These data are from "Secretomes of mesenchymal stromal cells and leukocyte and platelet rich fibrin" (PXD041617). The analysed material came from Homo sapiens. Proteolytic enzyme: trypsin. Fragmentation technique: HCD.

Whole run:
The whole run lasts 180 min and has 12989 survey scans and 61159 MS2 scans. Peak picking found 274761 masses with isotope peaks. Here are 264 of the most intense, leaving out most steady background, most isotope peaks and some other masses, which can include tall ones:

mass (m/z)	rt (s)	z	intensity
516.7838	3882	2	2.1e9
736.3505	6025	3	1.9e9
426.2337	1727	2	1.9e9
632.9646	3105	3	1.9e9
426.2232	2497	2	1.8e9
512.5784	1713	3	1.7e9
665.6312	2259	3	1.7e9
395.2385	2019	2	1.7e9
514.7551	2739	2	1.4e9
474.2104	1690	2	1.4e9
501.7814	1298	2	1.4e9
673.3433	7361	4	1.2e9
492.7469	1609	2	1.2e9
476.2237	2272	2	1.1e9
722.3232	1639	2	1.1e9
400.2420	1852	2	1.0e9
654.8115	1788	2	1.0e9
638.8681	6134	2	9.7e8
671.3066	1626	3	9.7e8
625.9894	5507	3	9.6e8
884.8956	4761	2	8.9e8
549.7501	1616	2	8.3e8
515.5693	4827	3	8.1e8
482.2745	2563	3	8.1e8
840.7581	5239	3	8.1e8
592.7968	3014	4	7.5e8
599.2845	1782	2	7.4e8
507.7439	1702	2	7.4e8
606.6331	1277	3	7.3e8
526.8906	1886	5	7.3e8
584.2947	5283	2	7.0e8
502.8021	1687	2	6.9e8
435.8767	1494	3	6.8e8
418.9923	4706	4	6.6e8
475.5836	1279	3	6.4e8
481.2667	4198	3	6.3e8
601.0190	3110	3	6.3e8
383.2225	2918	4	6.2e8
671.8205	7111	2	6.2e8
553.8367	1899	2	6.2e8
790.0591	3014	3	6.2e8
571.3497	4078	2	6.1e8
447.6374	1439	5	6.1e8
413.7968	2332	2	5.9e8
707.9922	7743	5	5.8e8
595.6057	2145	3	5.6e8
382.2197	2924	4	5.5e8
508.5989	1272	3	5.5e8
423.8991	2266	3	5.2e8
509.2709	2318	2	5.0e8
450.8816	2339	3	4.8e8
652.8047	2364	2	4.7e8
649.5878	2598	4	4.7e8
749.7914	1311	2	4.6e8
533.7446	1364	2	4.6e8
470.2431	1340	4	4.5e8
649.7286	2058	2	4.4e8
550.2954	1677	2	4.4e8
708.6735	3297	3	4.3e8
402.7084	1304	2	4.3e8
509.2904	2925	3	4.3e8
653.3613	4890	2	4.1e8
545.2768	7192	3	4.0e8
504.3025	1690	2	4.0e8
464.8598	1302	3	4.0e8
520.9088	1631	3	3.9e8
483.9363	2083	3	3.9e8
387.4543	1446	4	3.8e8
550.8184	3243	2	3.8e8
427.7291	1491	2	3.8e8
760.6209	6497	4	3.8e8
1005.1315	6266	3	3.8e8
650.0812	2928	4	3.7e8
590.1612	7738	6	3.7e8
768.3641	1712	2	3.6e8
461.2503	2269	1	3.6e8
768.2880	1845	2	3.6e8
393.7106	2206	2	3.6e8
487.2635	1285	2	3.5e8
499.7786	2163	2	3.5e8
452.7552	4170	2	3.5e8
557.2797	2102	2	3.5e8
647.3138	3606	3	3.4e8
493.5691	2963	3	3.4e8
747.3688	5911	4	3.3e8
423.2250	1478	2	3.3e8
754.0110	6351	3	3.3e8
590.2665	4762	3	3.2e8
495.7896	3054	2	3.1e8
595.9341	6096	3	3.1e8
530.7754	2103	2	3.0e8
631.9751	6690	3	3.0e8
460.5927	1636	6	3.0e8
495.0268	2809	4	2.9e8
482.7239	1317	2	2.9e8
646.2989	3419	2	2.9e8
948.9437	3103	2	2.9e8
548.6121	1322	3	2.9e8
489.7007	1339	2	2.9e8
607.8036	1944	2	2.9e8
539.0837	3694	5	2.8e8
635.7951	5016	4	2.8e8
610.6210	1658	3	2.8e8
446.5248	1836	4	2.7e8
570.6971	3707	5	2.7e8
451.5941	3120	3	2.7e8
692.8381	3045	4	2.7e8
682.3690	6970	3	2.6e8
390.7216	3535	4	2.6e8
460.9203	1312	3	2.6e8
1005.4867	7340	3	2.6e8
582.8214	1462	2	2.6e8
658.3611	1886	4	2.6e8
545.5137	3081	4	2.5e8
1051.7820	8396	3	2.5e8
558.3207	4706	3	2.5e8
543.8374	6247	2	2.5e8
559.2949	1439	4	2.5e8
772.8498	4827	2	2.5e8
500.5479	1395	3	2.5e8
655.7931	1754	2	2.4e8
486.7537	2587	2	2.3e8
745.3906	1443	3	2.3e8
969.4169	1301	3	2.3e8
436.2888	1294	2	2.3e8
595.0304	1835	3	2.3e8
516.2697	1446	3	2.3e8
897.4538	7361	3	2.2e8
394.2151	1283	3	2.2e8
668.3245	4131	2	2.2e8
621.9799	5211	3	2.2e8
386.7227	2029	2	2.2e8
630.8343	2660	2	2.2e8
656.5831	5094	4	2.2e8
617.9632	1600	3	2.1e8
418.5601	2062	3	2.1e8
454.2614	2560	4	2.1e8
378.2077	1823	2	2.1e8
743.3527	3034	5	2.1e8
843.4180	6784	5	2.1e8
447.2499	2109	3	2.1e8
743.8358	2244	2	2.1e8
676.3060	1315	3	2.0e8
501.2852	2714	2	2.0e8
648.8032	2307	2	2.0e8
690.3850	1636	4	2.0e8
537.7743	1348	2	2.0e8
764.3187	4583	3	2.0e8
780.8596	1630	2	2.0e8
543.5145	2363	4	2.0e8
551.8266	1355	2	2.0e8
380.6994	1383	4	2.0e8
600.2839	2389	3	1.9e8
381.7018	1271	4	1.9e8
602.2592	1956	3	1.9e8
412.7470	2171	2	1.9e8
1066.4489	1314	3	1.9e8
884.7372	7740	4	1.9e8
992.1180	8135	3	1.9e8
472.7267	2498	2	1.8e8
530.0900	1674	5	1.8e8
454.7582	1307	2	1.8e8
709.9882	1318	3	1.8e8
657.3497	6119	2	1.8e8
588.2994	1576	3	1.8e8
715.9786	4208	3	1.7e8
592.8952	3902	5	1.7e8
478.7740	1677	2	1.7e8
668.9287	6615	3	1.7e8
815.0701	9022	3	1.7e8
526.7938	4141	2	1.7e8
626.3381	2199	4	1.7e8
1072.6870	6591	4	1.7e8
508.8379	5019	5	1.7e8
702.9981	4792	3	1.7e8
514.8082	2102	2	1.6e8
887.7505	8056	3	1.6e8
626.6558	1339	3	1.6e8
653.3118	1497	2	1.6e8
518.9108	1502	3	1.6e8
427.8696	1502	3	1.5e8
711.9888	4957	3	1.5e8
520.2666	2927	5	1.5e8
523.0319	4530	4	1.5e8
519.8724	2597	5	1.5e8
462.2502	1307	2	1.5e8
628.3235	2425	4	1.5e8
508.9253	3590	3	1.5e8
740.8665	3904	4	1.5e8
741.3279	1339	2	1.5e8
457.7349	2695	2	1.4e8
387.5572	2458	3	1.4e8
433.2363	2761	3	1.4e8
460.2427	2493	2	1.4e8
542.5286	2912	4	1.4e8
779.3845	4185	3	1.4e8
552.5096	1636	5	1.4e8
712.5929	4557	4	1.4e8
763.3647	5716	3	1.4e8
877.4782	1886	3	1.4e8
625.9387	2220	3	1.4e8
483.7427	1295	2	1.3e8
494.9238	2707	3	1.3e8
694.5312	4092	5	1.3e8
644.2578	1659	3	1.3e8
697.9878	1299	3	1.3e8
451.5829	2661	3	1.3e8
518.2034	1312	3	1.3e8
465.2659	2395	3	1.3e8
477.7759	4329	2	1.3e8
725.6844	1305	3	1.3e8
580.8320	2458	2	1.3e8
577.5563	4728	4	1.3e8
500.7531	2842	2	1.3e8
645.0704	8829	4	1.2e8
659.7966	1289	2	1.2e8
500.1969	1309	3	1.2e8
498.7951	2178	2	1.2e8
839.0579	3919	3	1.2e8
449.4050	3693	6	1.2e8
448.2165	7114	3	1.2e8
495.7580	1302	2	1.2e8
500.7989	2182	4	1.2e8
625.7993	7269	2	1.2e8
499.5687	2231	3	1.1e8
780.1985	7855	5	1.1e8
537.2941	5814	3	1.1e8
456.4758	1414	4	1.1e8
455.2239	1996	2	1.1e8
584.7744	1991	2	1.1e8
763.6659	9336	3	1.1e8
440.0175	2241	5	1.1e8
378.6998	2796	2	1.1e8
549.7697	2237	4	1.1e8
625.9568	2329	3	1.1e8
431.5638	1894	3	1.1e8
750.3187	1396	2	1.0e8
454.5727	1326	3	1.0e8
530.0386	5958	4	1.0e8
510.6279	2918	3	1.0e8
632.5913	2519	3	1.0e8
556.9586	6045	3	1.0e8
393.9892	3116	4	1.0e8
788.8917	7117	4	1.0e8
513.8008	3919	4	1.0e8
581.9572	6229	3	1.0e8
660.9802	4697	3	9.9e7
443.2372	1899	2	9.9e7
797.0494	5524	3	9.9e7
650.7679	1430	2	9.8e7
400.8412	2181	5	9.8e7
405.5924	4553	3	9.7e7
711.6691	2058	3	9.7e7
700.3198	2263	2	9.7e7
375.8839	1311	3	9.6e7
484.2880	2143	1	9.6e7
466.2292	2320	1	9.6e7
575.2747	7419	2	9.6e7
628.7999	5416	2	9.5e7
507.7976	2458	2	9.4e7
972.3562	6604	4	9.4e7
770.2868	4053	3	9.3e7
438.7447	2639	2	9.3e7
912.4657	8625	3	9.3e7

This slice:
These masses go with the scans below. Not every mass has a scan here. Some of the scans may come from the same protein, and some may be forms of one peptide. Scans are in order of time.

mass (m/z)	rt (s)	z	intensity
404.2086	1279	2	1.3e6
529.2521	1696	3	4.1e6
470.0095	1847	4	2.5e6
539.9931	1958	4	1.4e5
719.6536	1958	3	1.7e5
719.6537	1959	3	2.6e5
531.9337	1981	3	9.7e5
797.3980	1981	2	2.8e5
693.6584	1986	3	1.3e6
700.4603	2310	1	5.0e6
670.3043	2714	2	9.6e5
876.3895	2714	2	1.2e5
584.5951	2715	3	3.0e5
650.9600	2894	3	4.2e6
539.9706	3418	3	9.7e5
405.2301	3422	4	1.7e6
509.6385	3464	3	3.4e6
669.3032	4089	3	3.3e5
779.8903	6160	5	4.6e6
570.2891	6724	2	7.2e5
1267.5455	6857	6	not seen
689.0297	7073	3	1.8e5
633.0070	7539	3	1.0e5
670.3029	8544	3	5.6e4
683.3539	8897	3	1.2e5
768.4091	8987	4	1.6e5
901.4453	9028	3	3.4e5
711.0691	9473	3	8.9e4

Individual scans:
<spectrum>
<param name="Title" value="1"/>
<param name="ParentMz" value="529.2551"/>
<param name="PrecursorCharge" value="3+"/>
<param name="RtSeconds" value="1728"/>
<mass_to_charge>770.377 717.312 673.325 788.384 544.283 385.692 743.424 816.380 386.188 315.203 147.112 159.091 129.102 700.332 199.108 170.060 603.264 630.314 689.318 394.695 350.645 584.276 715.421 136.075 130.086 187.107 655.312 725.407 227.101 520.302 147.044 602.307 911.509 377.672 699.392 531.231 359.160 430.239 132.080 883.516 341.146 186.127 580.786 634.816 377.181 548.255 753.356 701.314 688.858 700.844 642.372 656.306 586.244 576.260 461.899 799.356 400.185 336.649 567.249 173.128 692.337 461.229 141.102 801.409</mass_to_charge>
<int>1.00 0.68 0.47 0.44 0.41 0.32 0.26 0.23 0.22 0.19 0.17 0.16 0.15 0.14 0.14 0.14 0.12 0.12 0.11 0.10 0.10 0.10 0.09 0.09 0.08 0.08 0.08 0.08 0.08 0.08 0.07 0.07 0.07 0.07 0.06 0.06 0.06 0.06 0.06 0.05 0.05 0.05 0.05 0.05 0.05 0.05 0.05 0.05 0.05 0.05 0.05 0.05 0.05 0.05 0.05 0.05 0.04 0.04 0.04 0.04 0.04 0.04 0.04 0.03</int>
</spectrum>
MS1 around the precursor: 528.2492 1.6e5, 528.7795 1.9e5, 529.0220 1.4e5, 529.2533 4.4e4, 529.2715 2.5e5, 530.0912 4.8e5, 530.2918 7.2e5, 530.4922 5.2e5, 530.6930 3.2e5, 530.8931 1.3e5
Proposed peptide: WMRENVPENSRPA
Est. probability: 99%
Protein: Adapter SH3BGRL (SH3BGRL, O75368)
Ion assignments: 187.107: y2, 430.239: y4, 544.283: y5, 673.325: y6, 770.377: y7, 385.692: y7++, 634.816: y11++, 603.264: b4, 717.312: b5, 359.160: b5++, 816.380: b6, 700.332: b11++, 655.312: y6-H2O, 753.356: y7-NH3, 377.181: y7-NH3++, 548.255: y10-NH3++, 586.244: b4-NH3, 350.645: b5-NH3++, 799.356: b6-NH3, 400.185: b6-NH3++, 689.318: a5, 788.384: a6, 199.108: PE-CO internal, 227.101: PE internal, 341.146: PEN internal, 531.231: MREN internal, 584.276: PENSR internal, 159.091: immonium W

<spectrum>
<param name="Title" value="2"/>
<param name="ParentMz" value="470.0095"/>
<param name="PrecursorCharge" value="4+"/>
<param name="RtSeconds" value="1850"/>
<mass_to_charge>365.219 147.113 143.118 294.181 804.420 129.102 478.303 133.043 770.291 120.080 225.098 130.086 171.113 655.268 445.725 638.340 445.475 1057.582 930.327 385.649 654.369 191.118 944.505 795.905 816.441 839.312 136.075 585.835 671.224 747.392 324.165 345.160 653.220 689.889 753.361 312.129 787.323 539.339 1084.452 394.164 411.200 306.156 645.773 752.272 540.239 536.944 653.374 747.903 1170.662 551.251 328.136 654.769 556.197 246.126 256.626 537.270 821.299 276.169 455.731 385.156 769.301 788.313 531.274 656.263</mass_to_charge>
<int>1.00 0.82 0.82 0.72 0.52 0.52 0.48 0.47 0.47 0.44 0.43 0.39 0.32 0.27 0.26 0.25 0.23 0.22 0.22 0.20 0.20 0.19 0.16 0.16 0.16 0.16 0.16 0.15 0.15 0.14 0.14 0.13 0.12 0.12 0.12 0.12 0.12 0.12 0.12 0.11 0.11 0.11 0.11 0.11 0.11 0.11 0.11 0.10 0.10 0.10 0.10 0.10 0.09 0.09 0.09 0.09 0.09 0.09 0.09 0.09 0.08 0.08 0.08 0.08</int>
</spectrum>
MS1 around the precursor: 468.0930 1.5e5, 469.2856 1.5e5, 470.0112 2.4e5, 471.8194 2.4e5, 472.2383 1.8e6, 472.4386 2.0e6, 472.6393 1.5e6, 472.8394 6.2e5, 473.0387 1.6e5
Proposed peptide: VAVNDAHLLQYNHRVK
Est. probability: 99%
Protein: Galectin-3 (LGALS3, P17931)
Ion assignments: 147.113: y1, 539.339: y4, 653.374: y5, 816.441: y6, 944.505: y7, 1057.582: y8, 1170.662: y9, 585.835: y9++, 654.369: y10++, 689.889: y11++, 747.392: y12++, 804.420: y13++, 171.113: b2, 129.102: y1-H2O, 130.086: y1-NH3, 795.905: y13-NH3++, 143.118: a2, 136.075: immonium Y

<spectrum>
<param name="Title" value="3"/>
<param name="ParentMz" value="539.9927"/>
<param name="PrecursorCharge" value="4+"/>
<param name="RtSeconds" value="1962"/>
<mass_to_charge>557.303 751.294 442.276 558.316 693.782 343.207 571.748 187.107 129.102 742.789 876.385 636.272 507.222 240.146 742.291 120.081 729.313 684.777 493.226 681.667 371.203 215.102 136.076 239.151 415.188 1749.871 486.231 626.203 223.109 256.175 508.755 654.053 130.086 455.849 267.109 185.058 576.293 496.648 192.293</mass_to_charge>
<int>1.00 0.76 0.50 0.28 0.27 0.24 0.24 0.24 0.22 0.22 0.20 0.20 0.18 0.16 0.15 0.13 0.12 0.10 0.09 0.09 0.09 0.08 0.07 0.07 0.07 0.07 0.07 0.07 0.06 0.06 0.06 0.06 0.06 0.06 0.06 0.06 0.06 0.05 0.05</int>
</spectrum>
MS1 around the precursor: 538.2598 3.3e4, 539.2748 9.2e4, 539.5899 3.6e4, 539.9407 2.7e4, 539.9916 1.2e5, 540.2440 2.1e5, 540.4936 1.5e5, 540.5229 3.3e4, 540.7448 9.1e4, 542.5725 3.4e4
Proposed peptide: EREAENFHEEDDVDVRPA
Est. probability: 99%
Protein: Nexilin (NEXN, Q0ZGT2)
Ion assignments: 187.107: y2, 343.207: y3, 442.276: y4, 557.303: y5, 415.188: b3, 486.231: b4, 729.313: b6, 876.385: b7, 507.222: b8++, 571.748: b9++, 636.272: b10++, 693.782: b11++, 751.294: b12++, 684.777: b11-H2O++, 742.291: b12-H2O++, 742.789: b12-NH3++, 215.102: DV internal, 256.175: VR internal, 267.109: HE internal, 371.203: DVR internal, 120.081: immonium F

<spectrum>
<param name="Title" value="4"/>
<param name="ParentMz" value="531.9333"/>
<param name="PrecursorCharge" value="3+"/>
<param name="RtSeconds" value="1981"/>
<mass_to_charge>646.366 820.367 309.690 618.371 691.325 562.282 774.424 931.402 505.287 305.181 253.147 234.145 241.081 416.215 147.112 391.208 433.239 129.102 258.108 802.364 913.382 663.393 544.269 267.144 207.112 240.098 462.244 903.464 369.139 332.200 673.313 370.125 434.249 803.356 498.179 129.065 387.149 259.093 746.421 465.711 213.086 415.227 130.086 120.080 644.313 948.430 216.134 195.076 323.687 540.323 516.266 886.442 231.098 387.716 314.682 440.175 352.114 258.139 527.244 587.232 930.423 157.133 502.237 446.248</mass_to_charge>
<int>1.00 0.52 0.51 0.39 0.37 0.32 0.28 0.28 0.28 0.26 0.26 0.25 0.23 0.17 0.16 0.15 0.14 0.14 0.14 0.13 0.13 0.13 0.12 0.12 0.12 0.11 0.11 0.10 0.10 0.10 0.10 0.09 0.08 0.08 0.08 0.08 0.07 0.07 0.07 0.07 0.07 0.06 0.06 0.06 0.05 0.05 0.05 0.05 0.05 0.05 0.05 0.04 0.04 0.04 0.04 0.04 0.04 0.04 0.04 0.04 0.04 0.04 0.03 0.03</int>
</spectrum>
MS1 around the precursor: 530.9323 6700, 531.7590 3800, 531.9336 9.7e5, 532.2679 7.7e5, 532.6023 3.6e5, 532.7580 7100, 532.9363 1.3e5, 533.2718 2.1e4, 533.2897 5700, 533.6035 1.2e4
Proposed peptide: SFRAALQEEEQASK
Est. probability: 99%
Protein: Kinesin-like protein KIF2A (KIF2A, O00139)
Ion assignments: 147.112: y1, 234.145: y2, 305.181: y3, 433.239: y4, 562.282: y5, 691.325: y6, 820.367: y7, 948.430: y8, 391.208: b3, 462.244: b4, 267.144: b5++, 646.366: b6, 323.687: b6++, 774.424: b7, 387.716: b7++, 903.464: b8, 129.102: y1-H2O, 130.086: y1-NH3, 216.134: y2-H2O, 415.227: y4-H2O, 416.215: y4-NH3, 544.269: y5-H2O, 673.313: y6-H2O, 931.402: y8-NH3, 465.711: y8-H2O++, 258.139: b5-H2O++, 314.682: b6-H2O++, 886.442: b8-NH3, 207.112: a2, 434.249: a4, 618.371: a6, 231.098: EE-CO internal, 240.098: QE-H2O internal, 241.081: EE-H2O internal, 258.108: QE internal, 259.093: EE internal, 369.139: QEE-H2O internal, 387.149: QEE internal, 446.248: FRAA internal, 120.080: immonium F

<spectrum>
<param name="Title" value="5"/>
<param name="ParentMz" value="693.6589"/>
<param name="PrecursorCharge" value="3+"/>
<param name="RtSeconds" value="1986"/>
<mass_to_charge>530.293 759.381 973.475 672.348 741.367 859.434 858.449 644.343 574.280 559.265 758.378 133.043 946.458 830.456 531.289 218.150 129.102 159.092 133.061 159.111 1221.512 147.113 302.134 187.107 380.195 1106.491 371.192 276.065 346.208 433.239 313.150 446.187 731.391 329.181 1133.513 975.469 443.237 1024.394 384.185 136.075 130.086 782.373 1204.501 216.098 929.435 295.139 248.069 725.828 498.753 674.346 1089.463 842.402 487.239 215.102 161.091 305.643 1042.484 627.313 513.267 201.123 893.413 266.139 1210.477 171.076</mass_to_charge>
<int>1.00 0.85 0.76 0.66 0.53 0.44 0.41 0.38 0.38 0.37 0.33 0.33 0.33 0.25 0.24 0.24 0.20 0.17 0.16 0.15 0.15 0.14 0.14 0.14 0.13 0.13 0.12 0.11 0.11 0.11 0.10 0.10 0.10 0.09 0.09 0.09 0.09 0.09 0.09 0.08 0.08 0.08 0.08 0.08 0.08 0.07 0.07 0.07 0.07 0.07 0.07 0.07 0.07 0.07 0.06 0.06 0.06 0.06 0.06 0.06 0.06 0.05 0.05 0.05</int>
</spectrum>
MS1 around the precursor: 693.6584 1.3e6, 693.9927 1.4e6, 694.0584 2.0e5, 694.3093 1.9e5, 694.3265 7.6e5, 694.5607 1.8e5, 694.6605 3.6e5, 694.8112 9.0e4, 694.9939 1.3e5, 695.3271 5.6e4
Proposed peptide: C(cam)REILSVDC(cam)STNNPSQAK
Est. probability: 99%
Protein: Clusterin (CLU, P10909)
Ion assignments: 147.113: y1, 218.150: y2, 346.208: y3, 433.239: y4, 530.293: y5, 644.343: y6, 758.378: y7, 859.434: y8, 946.458: y9, 1106.491: y10, 1221.512: y11, 446.187: b3, 559.265: b4, 672.348: b5, 759.381: b6, 380.195: b6++, 858.449: b7, 973.475: b8, 487.239: b8++, 1133.513: b9, 129.102: y1-H2O, 130.086: y1-NH3, 201.123: y2-NH3, 329.181: y3-NH3, 513.267: y5-NH3, 627.313: y6-NH3, 842.402: y8-NH3, 929.435: y9-NH3, 1089.463: y10-NH3, 1204.501: y11-NH3, 741.367: b6-H2O, 371.192: b6-H2O++, 133.043: a1, 731.391: a6, 830.456: a7, 159.111: SV-CO internal, 187.107: SV internal, 215.102: VD internal, 216.098: TN internal, 248.069: C(cam)S internal, 276.065: DC(cam) internal, 295.139: PSQ-H2O internal, 302.134: SVD internal, 313.150: PSQ internal, 384.185: PSQA internal

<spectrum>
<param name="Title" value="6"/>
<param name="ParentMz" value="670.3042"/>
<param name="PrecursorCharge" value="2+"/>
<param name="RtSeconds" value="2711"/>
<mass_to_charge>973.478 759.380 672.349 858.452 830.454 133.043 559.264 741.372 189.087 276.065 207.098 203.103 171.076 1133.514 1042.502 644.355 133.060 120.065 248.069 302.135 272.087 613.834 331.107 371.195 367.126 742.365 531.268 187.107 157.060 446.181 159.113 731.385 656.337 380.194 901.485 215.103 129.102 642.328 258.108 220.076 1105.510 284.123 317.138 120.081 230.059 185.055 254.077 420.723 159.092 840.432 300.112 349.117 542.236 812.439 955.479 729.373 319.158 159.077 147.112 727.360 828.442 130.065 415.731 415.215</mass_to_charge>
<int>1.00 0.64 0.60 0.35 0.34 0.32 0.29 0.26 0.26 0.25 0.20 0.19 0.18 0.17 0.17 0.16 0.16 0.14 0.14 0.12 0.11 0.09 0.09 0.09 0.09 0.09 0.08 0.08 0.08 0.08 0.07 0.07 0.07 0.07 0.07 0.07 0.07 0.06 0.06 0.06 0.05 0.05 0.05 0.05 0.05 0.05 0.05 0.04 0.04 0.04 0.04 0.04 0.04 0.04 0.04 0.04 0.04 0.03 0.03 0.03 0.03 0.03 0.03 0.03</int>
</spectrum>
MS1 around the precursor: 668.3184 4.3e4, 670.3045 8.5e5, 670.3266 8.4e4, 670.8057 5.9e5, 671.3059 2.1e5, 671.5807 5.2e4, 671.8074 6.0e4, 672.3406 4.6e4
Relative to scan 5, this peptide measures about 739.36 Da lighter. Shared peaks include that scan's b3, b4, b5, b6, b6++, b7, b8 and b9. Shifted by that mass: scan 5's y9 to 207.098 (y2 here), y10 to 367.126 (y3 here).
Proposed peptide: C(cam)REILSVDC(cam)ST
Est. probability: 99%
Protein: Clusterin (CLU, P10909)
Ion assignments: 120.065: y1, 207.098: y2, 367.126: y3, 317.138: b2, 446.181: b3, 559.264: b4, 672.349: b5, 759.380: b6, 380.194: b6++, 858.452: b7, 973.478: b8, 1133.514: b9, 189.087: y2-H2O, 349.117: y3-H2O, 300.112: b2-NH3, 542.236: b4-NH3, 741.372: b6-H2O, 840.432: b7-H2O, 420.723: b7-H2O++, 133.043: a1, 531.268: a4, 644.355: a5, 731.385: a6, 830.454: a7, 1105.510: a9, 159.113: SV-CO internal, 187.107: SV internal, 215.103: VD internal, 220.076: C(cam)S-CO internal, 230.059: C(cam)S-H2O internal, 248.069: C(cam)S internal, 276.065: DC(cam) internal, 284.123: SVD-H2O internal, 302.135: SVD internal, 415.215: LSVD internal

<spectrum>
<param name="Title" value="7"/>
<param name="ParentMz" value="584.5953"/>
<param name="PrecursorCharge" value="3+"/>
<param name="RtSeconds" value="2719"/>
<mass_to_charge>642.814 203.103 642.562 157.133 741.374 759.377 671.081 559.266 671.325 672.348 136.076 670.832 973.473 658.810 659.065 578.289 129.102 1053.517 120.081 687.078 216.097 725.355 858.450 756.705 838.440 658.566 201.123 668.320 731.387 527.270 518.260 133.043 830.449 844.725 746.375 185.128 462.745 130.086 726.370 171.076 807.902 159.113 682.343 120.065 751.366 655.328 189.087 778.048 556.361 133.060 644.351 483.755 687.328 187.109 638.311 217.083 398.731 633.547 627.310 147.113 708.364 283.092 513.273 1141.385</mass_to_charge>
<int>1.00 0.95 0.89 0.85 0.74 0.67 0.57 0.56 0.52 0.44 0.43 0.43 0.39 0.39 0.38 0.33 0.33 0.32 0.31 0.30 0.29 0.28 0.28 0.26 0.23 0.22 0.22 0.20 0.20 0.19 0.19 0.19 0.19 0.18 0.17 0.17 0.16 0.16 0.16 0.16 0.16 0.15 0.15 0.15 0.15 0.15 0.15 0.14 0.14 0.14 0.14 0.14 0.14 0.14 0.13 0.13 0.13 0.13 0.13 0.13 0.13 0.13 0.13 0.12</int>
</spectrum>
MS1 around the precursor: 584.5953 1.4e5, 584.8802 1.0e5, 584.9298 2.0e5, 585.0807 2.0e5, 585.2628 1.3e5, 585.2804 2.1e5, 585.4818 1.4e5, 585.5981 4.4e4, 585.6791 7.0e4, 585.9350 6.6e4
Relative to scan 5, this peptide measures about 327.19 Da lighter. The peaks in common include scan 5's b4, b5, b6, b7 and b8. Shifted by that mass: that scan's y5 to 203.103 (y2 here).
Proposed peptide: C(cam)REILSVDC(cam)STNNPS
Est. probability: 90%
Protein: Clusterin (CLU, P10909)
Ion assignments: 203.103: y2, 559.266: b4, 672.348: b5, 759.377: b6, 858.450: b7, 973.473: b8, 655.328: b5-NH3, 741.374: b6-H2O, 133.043: a1, 644.351: a5, 731.387: a6, 830.449: a7

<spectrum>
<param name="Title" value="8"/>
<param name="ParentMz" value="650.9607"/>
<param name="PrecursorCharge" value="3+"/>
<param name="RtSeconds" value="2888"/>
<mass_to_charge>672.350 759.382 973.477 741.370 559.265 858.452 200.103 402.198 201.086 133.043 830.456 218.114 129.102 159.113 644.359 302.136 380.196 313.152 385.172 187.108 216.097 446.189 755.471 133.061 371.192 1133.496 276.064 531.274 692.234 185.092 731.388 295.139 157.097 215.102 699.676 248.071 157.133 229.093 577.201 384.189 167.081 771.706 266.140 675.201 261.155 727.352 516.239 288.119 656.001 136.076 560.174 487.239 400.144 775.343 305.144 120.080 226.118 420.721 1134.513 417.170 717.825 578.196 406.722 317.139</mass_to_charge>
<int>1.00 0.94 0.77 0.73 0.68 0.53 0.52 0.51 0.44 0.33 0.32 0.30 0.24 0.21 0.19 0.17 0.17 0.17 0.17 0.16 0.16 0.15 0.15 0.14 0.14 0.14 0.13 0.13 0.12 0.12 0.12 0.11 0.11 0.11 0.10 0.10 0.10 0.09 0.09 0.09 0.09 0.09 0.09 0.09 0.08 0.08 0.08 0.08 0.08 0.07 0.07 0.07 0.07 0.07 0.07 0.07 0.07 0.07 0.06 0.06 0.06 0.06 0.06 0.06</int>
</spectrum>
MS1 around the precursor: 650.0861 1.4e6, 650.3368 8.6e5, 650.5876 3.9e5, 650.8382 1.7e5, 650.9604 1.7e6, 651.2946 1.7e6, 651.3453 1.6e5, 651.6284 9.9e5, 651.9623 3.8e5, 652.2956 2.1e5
Relative to scan 5, the neutral mass is about 128.09 Da lighter. Shared peaks include that scan's b4, b5, b6, b6++, b7, b8, b8++ and b9. Shifted by that mass: that scan's y3 to 218.114 (y2 here), y4 to 305.144 (y3 here), y5 to 402.198 (y4 here), y6 to 516.239 (y5 here).
Proposed peptide: C(cam)REILSVDC(cam)STNNPSQA
Est. probability: 99%
Protein: Clusterin (CLU, P10909)
Ion assignments: 218.114: y2, 305.144: y3, 402.198: y4, 516.239: y5, 317.139: b2, 559.265: b4, 672.350: b5, 759.382: b6, 380.196: b6++, 858.452: b7, 973.477: b8, 487.239: b8++, 1133.496: b9, 775.343: b13++, 200.103: y2-H2O, 201.086: y2-NH3, 288.119: y3-NH3, 384.189: y4-H2O, 385.172: y4-NH3, 741.370: b6-H2O, 371.192: b6-H2O++, 420.721: b7-H2O++, 133.043: a1, 531.274: a4, 644.359: a5, 731.388: a6, 830.456: a7, 157.097: PS-CO internal, 159.113: SV-CO internal, 167.081: PS-H2O internal, 185.092: PS internal, 187.108: SV internal, 215.102: VD internal, 216.097: TN internal, 229.093: NN internal, 248.071: C(cam)S internal, 276.064: DC(cam) internal, 295.139: PSQ-H2O internal, 302.136: SVD internal, 313.152: PSQ internal, 417.170: STNN internal

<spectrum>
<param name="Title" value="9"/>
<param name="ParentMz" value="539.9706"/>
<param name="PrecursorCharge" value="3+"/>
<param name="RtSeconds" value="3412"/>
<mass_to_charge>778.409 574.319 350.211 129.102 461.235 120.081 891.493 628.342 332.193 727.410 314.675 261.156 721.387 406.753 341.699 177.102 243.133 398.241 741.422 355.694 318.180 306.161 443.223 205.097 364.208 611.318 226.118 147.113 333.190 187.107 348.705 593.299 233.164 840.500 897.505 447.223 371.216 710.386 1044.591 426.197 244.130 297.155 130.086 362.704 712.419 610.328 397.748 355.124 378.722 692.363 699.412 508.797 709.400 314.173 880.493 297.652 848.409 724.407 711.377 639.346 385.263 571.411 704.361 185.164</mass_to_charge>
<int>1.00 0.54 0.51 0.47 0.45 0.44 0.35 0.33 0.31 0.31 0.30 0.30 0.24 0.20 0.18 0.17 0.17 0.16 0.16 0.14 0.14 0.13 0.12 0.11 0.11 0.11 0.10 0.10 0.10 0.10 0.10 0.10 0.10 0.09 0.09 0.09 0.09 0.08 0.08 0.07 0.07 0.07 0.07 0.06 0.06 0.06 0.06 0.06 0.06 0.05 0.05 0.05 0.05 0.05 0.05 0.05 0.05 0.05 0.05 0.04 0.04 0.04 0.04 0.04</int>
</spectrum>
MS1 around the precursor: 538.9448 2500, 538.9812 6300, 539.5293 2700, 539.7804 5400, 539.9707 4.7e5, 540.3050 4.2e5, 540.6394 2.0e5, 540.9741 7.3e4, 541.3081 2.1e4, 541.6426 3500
Proposed peptide: KKQQDVLGFLEANK
Est. probability: 99%
Protein: Adapter SH3BGRL (SH3BGRL, O75368)
Ion assignments: 147.113: y1, 261.156: y2, 332.193: y3, 461.235: y4, 574.319: y5, 721.387: y6, 778.409: y7, 891.493: y8, 129.102: b2++, 628.342: b5, 314.675: b5++, 727.410: b6, 364.208: b6++, 840.500: b7, 1044.591: b9, 130.086: y1-NH3, 244.130: y2-NH3, 443.223: y4-H2O, 704.361: y6-NH3, 610.328: b5-H2O, 611.318: b5-NH3, 306.161: b5-NH3++, 709.400: b6-H2O, 710.386: b6-NH3, 355.694: b6-NH3++, 880.493: b8-NH3, 699.412: a6, 177.102: GF-CO internal, 205.097: GF internal, 243.133: LE internal, 314.173: LEA internal, 318.180: LGF internal, 447.223: GFLE internal, 120.081: immonium F

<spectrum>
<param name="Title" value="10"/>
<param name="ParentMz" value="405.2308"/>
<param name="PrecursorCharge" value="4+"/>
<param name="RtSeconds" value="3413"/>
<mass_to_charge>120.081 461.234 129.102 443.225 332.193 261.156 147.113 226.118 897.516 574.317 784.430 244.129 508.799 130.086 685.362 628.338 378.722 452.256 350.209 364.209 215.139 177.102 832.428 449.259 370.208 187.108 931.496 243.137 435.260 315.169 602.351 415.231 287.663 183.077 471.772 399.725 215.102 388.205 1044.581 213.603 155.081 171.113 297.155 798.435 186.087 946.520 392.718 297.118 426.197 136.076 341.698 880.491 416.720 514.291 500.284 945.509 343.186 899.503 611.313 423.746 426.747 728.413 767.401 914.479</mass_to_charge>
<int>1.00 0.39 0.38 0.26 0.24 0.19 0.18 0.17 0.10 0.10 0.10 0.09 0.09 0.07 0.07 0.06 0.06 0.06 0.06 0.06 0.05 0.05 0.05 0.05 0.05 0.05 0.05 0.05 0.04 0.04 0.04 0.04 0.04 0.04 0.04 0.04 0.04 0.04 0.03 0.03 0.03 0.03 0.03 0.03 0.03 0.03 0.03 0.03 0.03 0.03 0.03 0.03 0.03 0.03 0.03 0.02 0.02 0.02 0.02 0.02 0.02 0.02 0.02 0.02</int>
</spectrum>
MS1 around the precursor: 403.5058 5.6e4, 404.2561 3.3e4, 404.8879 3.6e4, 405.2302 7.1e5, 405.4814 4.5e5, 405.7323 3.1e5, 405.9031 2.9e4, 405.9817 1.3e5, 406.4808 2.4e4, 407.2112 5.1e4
Same neutral mass as scan 9, at another charge and at about the same time. The peaks in common include that scan's b5, b6++, b9, y1, y2, y3, y4 and y5.
Proposed peptide: KKQQDVLGFLEANK
Est. probability: 90%
Runners-up: KKQQDVGLFLEANK (prob. 5%)
Protein: Adapter SH3BGRL (SH3BGRL, O75368)
Ion assignments (first sequence): 147.113: y1, 261.156: y2, 332.193: y3, 461.234: y4, 574.317: y5, 287.663: y5++, 129.102: b2++, 628.338: b5, 364.209: b6++, 243.137: b6+++, 897.516: b8, 449.259: b8++, 1044.581: b9, 130.086: y1-NH3, 244.129: y2-NH3, 315.169: y3-NH3, 443.225: y4-H2O, 611.313: b5-NH3, 880.491: b8-NH3, 171.113: LG internal, 186.087: AN internal, 187.108: DV-CO internal, 215.102: DV internal, 120.081: immonium F

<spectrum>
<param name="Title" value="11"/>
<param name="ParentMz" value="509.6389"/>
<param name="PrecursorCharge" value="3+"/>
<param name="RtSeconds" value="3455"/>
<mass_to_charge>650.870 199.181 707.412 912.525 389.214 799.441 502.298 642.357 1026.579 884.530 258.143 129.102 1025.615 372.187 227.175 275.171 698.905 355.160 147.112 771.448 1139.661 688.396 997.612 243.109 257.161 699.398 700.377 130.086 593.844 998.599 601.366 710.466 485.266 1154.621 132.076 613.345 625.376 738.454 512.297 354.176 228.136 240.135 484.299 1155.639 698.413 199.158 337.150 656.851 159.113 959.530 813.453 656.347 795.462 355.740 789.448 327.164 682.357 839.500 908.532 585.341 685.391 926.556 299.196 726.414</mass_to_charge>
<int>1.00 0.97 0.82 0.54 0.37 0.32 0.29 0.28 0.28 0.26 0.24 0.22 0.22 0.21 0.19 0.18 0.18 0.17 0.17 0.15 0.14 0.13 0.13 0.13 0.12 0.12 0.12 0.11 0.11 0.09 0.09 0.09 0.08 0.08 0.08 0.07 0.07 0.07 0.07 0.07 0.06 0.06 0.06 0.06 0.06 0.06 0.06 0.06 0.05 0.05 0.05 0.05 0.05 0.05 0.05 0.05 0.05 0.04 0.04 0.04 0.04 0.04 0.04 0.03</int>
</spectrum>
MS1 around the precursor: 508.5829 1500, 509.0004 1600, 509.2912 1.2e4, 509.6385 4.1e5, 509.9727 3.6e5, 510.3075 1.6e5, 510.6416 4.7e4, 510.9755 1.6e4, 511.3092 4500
Proposed peptide: ILNARGLTSVINQK
Est. probability: 99%
Protein: L-lactate dehydrogenase B chain (LDHB, P07195)
Ion assignments: 147.112: y1, 275.171: y2, 389.214: y3, 502.298: y4, 601.366: y5, 688.396: y6, 789.448: y7, 593.844: y11++, 650.870: y12++, 707.412: y13++, 227.175: b2, 625.376: b6, 738.454: b7, 839.500: b8, 1025.615: b10, 129.102: y1-H2O, 130.086: y1-NH3, 257.161: y2-H2O, 258.143: y2-NH3, 372.187: y3-NH3, 485.266: y4-NH3, 642.357: y12-NH3++, 698.413: y13-H2O++, 698.905: y13-NH3++, 908.532: b9-H2O, 199.181: a2, 710.466: a7, 997.612: a10, 228.136: LN internal, 243.109: NQ internal

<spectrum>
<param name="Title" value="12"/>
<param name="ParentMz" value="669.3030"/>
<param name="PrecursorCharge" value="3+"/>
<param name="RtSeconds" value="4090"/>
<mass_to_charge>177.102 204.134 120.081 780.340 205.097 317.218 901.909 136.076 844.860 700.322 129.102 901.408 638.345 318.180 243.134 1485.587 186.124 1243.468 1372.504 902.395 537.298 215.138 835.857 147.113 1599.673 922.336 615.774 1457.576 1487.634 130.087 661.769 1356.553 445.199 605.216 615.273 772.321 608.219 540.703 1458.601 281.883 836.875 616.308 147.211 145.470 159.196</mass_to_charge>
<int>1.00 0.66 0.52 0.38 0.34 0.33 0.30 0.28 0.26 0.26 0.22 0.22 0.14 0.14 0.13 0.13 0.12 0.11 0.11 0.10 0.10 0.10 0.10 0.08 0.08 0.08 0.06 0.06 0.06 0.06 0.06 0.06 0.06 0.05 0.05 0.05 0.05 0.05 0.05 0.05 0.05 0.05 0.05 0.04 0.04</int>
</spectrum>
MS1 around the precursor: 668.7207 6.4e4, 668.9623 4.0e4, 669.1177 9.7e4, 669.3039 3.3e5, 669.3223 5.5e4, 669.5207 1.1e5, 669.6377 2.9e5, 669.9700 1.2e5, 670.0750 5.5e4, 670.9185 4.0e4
Proposed peptide: GFLEC(cam)GIC(cam)RC(cam)DTGYIGK
Est. probability: 99%
Protein: Integrin beta-2 (ITGB2, P05107)
Ion assignments: 147.113: y1, 204.134: y2, 317.218: y3, 537.298: y5, 638.345: y6, 615.273: y10++, 700.322: y12++, 780.340: y13++, 844.860: y14++, 901.408: y15++, 205.097: b2, 318.180: b3, 129.102: y1-H2O, 130.087: y1-NH3, 186.124: y2-H2O, 835.857: y14-H2O++, 177.102: a2, 215.138: LE-CO internal, 243.134: LE internal, 120.081: immonium F, 136.076: immonium Y, 615.774: y10++ isotope, 901.909: y15++ isotope

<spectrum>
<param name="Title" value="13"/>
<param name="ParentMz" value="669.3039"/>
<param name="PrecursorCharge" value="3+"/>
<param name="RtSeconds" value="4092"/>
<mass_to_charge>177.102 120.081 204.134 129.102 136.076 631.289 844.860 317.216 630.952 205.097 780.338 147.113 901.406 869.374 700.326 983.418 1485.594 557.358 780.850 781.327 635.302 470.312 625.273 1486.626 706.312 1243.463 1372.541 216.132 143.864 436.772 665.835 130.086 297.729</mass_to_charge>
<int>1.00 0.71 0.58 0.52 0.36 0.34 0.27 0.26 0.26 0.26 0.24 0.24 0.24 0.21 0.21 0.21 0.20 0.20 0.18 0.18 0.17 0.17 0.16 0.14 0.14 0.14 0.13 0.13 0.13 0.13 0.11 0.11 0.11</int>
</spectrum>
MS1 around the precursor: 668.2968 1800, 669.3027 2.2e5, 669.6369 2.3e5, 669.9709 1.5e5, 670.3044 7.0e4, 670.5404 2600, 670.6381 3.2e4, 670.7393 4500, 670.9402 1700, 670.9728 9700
Same precursor as scan 12 and at about the same time. The peaks in common include that scan's b2, y1, y2, y3, y12++, y13++, y14++ and y15++.
Proposed peptide: GFLEC(cam)GIC(cam)RC(cam)DTGYIGK
Est. probability: 90%
Protein: Integrin beta-2 (ITGB2, P05107)
Ion assignments: 147.113: y1, 204.134: y2, 317.216: y3, 700.326: y12++, 780.338: y13++, 844.860: y14++, 901.406: y15++, 205.097: b2, 129.102: y1-H2O, 130.086: y1-NH3, 177.102: a2, 120.081: immonium F, 136.076: immonium Y

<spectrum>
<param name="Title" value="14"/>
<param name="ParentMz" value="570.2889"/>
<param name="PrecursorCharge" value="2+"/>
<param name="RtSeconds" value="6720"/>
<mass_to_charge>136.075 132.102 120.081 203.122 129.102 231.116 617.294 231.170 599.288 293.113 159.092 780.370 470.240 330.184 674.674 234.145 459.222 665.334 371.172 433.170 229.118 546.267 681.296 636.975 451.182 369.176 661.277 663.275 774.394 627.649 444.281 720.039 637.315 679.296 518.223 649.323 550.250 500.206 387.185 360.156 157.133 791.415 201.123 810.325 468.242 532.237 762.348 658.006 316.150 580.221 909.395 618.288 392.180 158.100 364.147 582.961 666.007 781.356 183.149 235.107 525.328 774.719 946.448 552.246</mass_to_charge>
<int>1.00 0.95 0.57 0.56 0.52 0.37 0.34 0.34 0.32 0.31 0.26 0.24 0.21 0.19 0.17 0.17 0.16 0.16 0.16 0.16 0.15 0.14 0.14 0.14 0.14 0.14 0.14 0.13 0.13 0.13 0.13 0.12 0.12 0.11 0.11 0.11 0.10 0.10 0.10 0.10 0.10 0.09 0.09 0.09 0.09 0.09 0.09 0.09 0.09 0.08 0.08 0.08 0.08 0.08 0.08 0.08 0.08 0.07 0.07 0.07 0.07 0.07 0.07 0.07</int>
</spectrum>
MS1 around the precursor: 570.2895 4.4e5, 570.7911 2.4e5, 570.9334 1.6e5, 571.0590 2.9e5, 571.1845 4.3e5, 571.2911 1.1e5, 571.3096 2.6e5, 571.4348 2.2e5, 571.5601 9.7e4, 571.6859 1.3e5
Proposed peptide: MVVESAYEVI
Est. probability: 99%
Protein: L-lactate dehydrogenase B chain (LDHB, P07195)
Ion assignments: 132.102: y1, 231.170: y2, 231.116: b2, 330.184: b3, 459.222: b4, 617.294: b6, 909.395: b8, 599.288: b6-H2O, 762.348: b7-H2O, 203.122: a2, 201.123: VE-CO internal, 229.118: VE internal, 235.107: AY internal, 293.113: YE internal, 316.150: VES internal, 364.147: AYE internal, 387.185: VESA internal, 392.180: YEV internal, 451.182: ESAY internal, 136.075: immonium Y

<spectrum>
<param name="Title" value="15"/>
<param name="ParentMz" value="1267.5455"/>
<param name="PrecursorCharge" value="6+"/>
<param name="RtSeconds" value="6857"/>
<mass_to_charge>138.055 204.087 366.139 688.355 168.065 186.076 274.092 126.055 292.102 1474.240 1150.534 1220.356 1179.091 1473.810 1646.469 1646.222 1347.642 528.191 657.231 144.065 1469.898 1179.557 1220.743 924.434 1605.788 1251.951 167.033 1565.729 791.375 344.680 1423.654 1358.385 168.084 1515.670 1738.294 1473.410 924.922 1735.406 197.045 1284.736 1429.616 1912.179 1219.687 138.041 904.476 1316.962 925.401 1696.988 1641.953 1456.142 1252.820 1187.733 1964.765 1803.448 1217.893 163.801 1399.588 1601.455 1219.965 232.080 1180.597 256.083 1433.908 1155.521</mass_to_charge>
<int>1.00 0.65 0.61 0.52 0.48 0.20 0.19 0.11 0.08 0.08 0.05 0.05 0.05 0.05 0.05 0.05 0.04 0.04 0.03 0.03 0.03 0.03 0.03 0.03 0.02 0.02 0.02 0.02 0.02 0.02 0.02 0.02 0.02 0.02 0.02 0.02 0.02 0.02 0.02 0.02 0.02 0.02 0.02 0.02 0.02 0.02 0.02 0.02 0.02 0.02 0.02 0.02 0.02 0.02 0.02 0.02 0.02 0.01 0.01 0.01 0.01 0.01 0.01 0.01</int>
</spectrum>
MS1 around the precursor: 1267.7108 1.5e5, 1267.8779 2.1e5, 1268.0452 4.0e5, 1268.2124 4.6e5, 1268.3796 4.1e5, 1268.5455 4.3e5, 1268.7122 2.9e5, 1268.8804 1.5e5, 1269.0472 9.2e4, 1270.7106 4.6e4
Proposed peptide: none found

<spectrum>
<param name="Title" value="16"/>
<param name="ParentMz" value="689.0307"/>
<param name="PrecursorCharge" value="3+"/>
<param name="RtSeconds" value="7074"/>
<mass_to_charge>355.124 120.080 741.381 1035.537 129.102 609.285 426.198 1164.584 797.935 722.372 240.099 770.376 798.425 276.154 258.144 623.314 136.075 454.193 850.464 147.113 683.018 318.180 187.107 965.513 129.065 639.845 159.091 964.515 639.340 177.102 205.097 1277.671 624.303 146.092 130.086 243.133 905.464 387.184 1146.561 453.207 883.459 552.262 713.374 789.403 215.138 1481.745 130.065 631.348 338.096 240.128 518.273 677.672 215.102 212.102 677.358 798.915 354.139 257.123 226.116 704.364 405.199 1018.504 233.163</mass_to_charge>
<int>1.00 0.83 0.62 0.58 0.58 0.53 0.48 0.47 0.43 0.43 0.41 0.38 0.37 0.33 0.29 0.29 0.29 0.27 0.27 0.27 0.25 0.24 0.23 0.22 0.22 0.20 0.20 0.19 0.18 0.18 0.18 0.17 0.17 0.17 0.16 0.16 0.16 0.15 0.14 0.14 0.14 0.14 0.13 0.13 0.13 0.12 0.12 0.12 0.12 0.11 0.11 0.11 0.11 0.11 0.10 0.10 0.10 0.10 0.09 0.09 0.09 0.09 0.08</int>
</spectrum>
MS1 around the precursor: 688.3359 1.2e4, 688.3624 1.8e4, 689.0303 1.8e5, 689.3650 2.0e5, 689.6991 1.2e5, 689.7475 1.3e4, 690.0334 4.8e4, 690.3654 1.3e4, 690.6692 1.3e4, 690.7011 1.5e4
Proposed peptide: QQDVLGFLEANKIGFEEK
Est. probability: 90%
Protein: Adapter SH3BGRL (SH3BGRL, O75368)
Ion assignments: 147.113: y1, 276.154: y2, 405.199: y3, 552.262: y4, 609.285: y5, 722.372: y6, 850.464: y7, 964.515: y8, 1035.537: y9, 518.273: y9++, 1164.584: y10, 1277.671: y11, 639.340: y11++, 1481.745: y13, 741.381: y13++, 797.935: y14++, 257.123: b2, 129.102: y1-H2O, 130.086: y1-NH3, 258.144: y2-H2O, 387.184: y3-H2O, 704.364: y6-H2O, 1018.504: y9-NH3, 1146.561: y10-H2O, 789.403: y14-NH3++, 240.099: b2-NH3, 354.139: b3-H2O, 355.124: b3-NH3, 453.207: b4-H2O, 454.193: b4-NH3, 623.314: b6-H2O, 624.303: b6-NH3, 770.376: b7-H2O, 883.459: b8-H2O, 683.018: precursor-H2O+++, 177.102: GF-CO internal, 187.107: DV-CO internal, 205.097: GF internal, 215.102: DV internal, 215.138: LE-CO internal, 243.133: LE internal, 318.180: LGF internal, 120.080: immonium F, 639.845: y11++ isotope, 965.513: y8 isotope

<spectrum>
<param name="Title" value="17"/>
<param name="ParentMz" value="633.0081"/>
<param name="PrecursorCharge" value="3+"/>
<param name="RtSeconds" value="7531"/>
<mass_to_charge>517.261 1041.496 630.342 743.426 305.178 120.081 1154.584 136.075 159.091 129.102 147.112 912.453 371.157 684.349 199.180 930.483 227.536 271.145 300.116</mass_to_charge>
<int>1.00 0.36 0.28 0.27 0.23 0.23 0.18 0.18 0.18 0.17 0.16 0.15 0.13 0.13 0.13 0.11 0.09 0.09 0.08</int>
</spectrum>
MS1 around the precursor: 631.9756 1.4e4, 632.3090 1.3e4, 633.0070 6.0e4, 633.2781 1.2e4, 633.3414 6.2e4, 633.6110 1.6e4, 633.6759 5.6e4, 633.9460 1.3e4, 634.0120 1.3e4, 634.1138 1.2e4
Proposed peptide: NGVIHYIDELLIPDSAK
Est. probability: 99%
Protein: Transforming growth factor-beta-induced protein ig-h3 (TGFBI, Q15582)
Ion assignments: 147.112: y1, 305.178: y3, 517.261: y5, 630.342: y6, 743.426: y7, 271.145: b3, 684.349: b6, 912.453: b8, 1041.496: b9, 1154.584: b10, 129.102: y1-H2O, 300.116: PDS internal, 371.157: PDSA internal, 136.075: immonium Y

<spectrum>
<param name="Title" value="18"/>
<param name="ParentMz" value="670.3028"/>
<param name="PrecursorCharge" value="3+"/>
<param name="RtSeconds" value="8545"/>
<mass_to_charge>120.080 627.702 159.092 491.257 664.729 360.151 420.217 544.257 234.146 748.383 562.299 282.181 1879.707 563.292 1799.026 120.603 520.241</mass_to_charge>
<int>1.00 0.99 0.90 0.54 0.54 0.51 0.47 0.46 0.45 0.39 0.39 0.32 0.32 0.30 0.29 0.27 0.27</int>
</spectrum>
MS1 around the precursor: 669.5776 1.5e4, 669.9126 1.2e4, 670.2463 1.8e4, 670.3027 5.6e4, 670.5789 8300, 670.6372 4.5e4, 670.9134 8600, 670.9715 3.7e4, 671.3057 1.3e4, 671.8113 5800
Proposed peptide: VSIEDPFDQDDWAAWSK
Est. probability: 90%
Protein: Gamma-enolase (ENO2, P09104)
Ion assignments: 234.146: y2, 420.217: y3, 491.257: y4, 562.299: y5, 748.383: y6, 544.257: b5, 282.181: b3-H2O, 360.151: DPF internal, 120.080: immonium F, 159.092: immonium W

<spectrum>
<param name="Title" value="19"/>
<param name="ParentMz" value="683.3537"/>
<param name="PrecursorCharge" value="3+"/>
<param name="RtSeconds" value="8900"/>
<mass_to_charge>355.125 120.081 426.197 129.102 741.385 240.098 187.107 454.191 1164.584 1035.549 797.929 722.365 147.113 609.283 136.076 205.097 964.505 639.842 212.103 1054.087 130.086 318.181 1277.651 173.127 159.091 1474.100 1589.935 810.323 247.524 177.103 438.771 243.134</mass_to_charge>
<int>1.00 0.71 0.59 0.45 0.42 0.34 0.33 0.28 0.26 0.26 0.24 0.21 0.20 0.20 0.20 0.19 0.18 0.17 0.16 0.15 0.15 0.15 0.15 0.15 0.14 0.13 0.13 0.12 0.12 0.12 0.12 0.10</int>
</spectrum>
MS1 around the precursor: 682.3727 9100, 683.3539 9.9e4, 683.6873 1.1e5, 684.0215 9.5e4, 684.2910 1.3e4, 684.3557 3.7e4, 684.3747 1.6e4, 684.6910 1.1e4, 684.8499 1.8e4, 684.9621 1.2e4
Against scan 16, this peptide measures about 17.03 Da lighter. Shared peaks include scan 16's y5, y6, y8, y9, y10, y11, y13++ and y14++. Moved by the same mass: that scan's b2 to 240.098.
Proposed peptide: (pyro)-QQDVLGFLEANKIGFEEK
Est. probability: 99%
Protein: Adapter SH3BGRL (SH3BGRL, O75368)
Ion assignments: 147.113: y1, 609.283: y5, 722.365: y6, 964.505: y8, 1035.549: y9, 1164.584: y10, 1277.651: y11, 741.385: y13++, 797.929: y14++, 240.098: b2, 355.125: b3, 454.191: b4, 129.102: y1-H2O, 130.086: y1-NH3, 212.103: a2, 426.197: a4, 177.103: GF-CO internal, 205.097: GF internal, 243.134: LE internal, 318.181: LGF internal, 120.081: immonium F

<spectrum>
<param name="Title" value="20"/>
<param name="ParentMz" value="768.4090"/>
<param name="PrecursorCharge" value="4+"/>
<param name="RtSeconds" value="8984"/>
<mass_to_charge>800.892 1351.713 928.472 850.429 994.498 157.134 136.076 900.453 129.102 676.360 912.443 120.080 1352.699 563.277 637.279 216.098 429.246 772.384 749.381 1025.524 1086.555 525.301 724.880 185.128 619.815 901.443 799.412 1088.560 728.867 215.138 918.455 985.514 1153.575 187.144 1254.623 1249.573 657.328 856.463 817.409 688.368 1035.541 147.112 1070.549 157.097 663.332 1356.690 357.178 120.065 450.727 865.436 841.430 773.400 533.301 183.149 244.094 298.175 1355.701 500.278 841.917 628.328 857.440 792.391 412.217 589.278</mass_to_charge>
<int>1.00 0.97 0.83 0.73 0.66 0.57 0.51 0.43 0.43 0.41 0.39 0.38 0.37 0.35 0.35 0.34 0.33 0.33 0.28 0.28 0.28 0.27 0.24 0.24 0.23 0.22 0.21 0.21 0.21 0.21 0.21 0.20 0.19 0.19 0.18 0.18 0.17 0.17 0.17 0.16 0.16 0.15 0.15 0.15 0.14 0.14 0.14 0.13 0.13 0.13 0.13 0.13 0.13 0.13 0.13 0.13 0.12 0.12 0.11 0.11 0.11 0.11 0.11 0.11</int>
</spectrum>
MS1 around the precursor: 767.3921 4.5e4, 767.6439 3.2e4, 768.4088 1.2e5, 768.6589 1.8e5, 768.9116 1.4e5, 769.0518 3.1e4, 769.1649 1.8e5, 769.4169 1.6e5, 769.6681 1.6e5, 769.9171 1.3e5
Proposed peptide: ALPLSNLYETLGVVGSTTTQLYTDRTEK
Est. probability: 90%
Protein: Transforming growth factor-beta-induced protein ig-h3 (TGFBI, Q15582)
Ion assignments: 147.112: y1, 533.301: y4, 749.381: y6, 912.443: y7, 1025.524: y8, 1153.575: y9, 1254.623: y10, 728.867: y12++, 772.384: y13++, 800.892: y14++, 850.429: y15++, 928.472: y17++, 1035.541: y19++, 185.128: b2, 129.102: y1-H2O, 792.391: y14-NH3++, 841.430: y15-H2O++, 841.917: y15-NH3++, 157.134: a2, 298.175: PLS internal, 412.217: PLSN internal, 525.301: PLSNL internal, 688.368: PLSNLY internal, 136.076: immonium Y

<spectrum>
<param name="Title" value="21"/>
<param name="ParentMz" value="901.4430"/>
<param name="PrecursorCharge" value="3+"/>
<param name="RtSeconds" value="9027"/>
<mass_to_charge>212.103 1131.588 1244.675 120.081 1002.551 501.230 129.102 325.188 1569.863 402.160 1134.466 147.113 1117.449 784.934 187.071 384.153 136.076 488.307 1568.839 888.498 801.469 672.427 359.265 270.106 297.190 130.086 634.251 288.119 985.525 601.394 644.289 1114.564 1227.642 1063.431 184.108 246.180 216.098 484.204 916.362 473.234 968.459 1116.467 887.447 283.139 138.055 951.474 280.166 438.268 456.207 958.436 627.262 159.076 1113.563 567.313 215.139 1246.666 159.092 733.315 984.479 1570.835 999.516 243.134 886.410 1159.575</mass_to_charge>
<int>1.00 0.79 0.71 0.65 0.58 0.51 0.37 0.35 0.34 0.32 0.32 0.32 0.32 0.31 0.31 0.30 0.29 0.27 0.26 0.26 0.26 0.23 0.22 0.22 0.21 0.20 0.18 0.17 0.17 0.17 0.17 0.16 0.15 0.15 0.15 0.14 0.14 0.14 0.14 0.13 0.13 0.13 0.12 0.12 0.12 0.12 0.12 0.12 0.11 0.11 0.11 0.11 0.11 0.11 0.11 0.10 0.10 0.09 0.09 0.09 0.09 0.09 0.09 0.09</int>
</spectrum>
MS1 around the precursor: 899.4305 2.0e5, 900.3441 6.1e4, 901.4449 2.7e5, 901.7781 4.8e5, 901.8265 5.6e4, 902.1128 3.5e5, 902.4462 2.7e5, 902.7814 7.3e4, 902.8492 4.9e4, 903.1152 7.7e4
Proposed peptide: DATNVGDEGGFAPNILENSEALELVK
Est. probability: 99%
Protein: Gamma-enolase (ENO2, P09104)
Ion assignments: 147.113: y1, 246.180: y2, 359.265: y3, 488.307: y4, 601.394: y5, 672.427: y6, 801.469: y7, 888.498: y8, 1002.551: y9, 1131.588: y10, 1244.675: y11, 1568.839: y14, 784.934: y14++, 187.071: b2, 288.119: b3, 402.160: b4, 501.230: b5, 916.362: b10, 1063.431: b11, 1134.466: b12, 129.102: y1-H2O, 130.086: y1-NH3, 985.525: y9-NH3, 1114.564: y10-NH3, 1227.642: y11-NH3, 270.106: b3-H2O, 384.153: b4-H2O, 484.204: b5-NH3, 1116.467: b12-H2O, 1117.449: b12-NH3, 159.076: a2, 473.234: a5, 184.108: PN-CO internal, 212.103: PN internal, 215.139: LE-CO internal, 216.098: TN internal, 243.134: LE internal, 283.139: APN internal, 325.188: PNI internal, 438.268: PNIL internal, 567.313: PNILE internal, 120.081: immonium F

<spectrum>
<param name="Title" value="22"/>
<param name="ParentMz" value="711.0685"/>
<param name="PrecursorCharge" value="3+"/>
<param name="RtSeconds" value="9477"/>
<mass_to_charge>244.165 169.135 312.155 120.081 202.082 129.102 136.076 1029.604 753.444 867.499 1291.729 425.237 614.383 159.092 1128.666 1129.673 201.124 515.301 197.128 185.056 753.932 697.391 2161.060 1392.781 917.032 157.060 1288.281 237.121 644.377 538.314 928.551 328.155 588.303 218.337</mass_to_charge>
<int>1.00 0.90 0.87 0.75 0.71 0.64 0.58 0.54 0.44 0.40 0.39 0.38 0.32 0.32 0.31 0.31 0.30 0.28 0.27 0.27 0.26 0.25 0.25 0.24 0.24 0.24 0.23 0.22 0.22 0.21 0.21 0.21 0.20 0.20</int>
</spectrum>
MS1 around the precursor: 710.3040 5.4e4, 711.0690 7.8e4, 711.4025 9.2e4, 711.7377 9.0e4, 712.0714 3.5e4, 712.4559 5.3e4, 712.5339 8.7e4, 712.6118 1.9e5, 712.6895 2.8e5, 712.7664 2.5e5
Proposed peptide: SNPVDILTYVTWKLSGLPK
Est. probability: 99%
Protein: L-lactate dehydrogenase B chain (LDHB, P07195)
Ion assignments: 244.165: y2, 614.383: y6, 928.551: y8, 1029.604: y9, 515.301: y9++, 1128.666: y10, 1291.729: y11, 1392.781: y12, 753.444: y13++, 867.499: y15++, 917.032: y16++, 202.082: b2, 129.102: y1-H2O, 185.056: b2-NH3, 169.135: PV-CO internal, 197.128: PV internal, 201.124: VT internal, 312.155: PVD internal, 425.237: PVDI internal, 136.076: immonium Y, 159.092: immonium W, 1129.673: y10 isotope

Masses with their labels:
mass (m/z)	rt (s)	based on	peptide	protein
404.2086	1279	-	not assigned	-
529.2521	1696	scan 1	WMRENVPENSRPA	SH3BGRL
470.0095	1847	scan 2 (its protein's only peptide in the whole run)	VAVNDAHLLQYNHRVK	LGALS3 (rests on one peptide)
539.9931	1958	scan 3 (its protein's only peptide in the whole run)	EREAENFHEEDDVDVRPA	NEXN (rests on one peptide)
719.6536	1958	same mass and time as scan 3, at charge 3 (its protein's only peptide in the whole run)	EREAENFHEEDDVDVRPA	NEXN (rests on one peptide)
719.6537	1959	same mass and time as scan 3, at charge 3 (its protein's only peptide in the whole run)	EREAENFHEEDDVDVRPA	NEXN (rests on one peptide)
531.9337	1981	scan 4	SFRAALQEEEQASK	KIF2A
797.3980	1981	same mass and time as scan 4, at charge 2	SFRAALQEEEQASK	KIF2A
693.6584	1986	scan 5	C(cam)REILSVDC(cam)STNNPSQAK	CLU
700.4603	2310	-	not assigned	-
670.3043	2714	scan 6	C(cam)REILSVDC(cam)ST	CLU
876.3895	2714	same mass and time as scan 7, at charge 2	C(cam)REILSVDC(cam)STNNPS	CLU
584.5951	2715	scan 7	C(cam)REILSVDC(cam)STNNPS	CLU
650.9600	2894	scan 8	C(cam)REILSVDC(cam)STNNPSQA	CLU
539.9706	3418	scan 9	KKQQDVLGFLEANK	SH3BGRL
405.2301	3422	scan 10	KKQQDVLGFLEANK	SH3BGRL
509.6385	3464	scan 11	ILNARGLTSVINQK	LDHB
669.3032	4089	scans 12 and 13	GFLEC(cam)GIC(cam)RC(cam)DTGYIGK	ITGB2
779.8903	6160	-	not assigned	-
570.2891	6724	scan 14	MVVESAYEVI	LDHB
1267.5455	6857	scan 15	not assigned	-
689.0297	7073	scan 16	QQDVLGFLEANKIGFEEK	SH3BGRL
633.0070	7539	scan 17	NGVIHYIDELLIPDSAK	TGFBI
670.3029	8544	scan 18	VSIEDPFDQDDWAAWSK	ENO2
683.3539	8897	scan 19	(pyro)-QQDVLGFLEANKIGFEEK	SH3BGRL
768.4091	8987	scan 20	ALPLSNLYETLGVVGSTTTQLYTDRTEK	TGFBI
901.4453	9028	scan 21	DATNVGDEGGFAPNILENSEALELVK	ENO2
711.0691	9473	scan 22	SNPVDILTYVTWKLSGLPK	LDHB

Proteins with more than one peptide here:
- Scans 1, 9, 10, 16 and 19: 3 peptides of Adapter SH3BGRL (SH3BGRL, O75368). These scans cover residues 18-37 and 48-60 of its 114 residues.
- Scans 5, 6, 7 and 8: 4 peptides of Clusterin (CLU, P10909). These scans cover residues 305-322 of its 449 residues.
- Scans 11, 14 and 22: 3 peptides of L-lactate dehydrogenase B chain (LDHB, P07195). These scans cover residues 138-156, 234-243 and 295-308 of its 334 residues.
- Scans 17 and 20: 2 peptides of Transforming growth factor-beta-induced protein ig-h3 (TGFBI, Q15582). These scans cover residues 100-127 and 361-377 of its 683 residues.
- Scans 18 and 21: 2 peptides of Gamma-enolase (ENO2, P09104). These scans cover residues 203-228 and 290-306 of its 434 residues.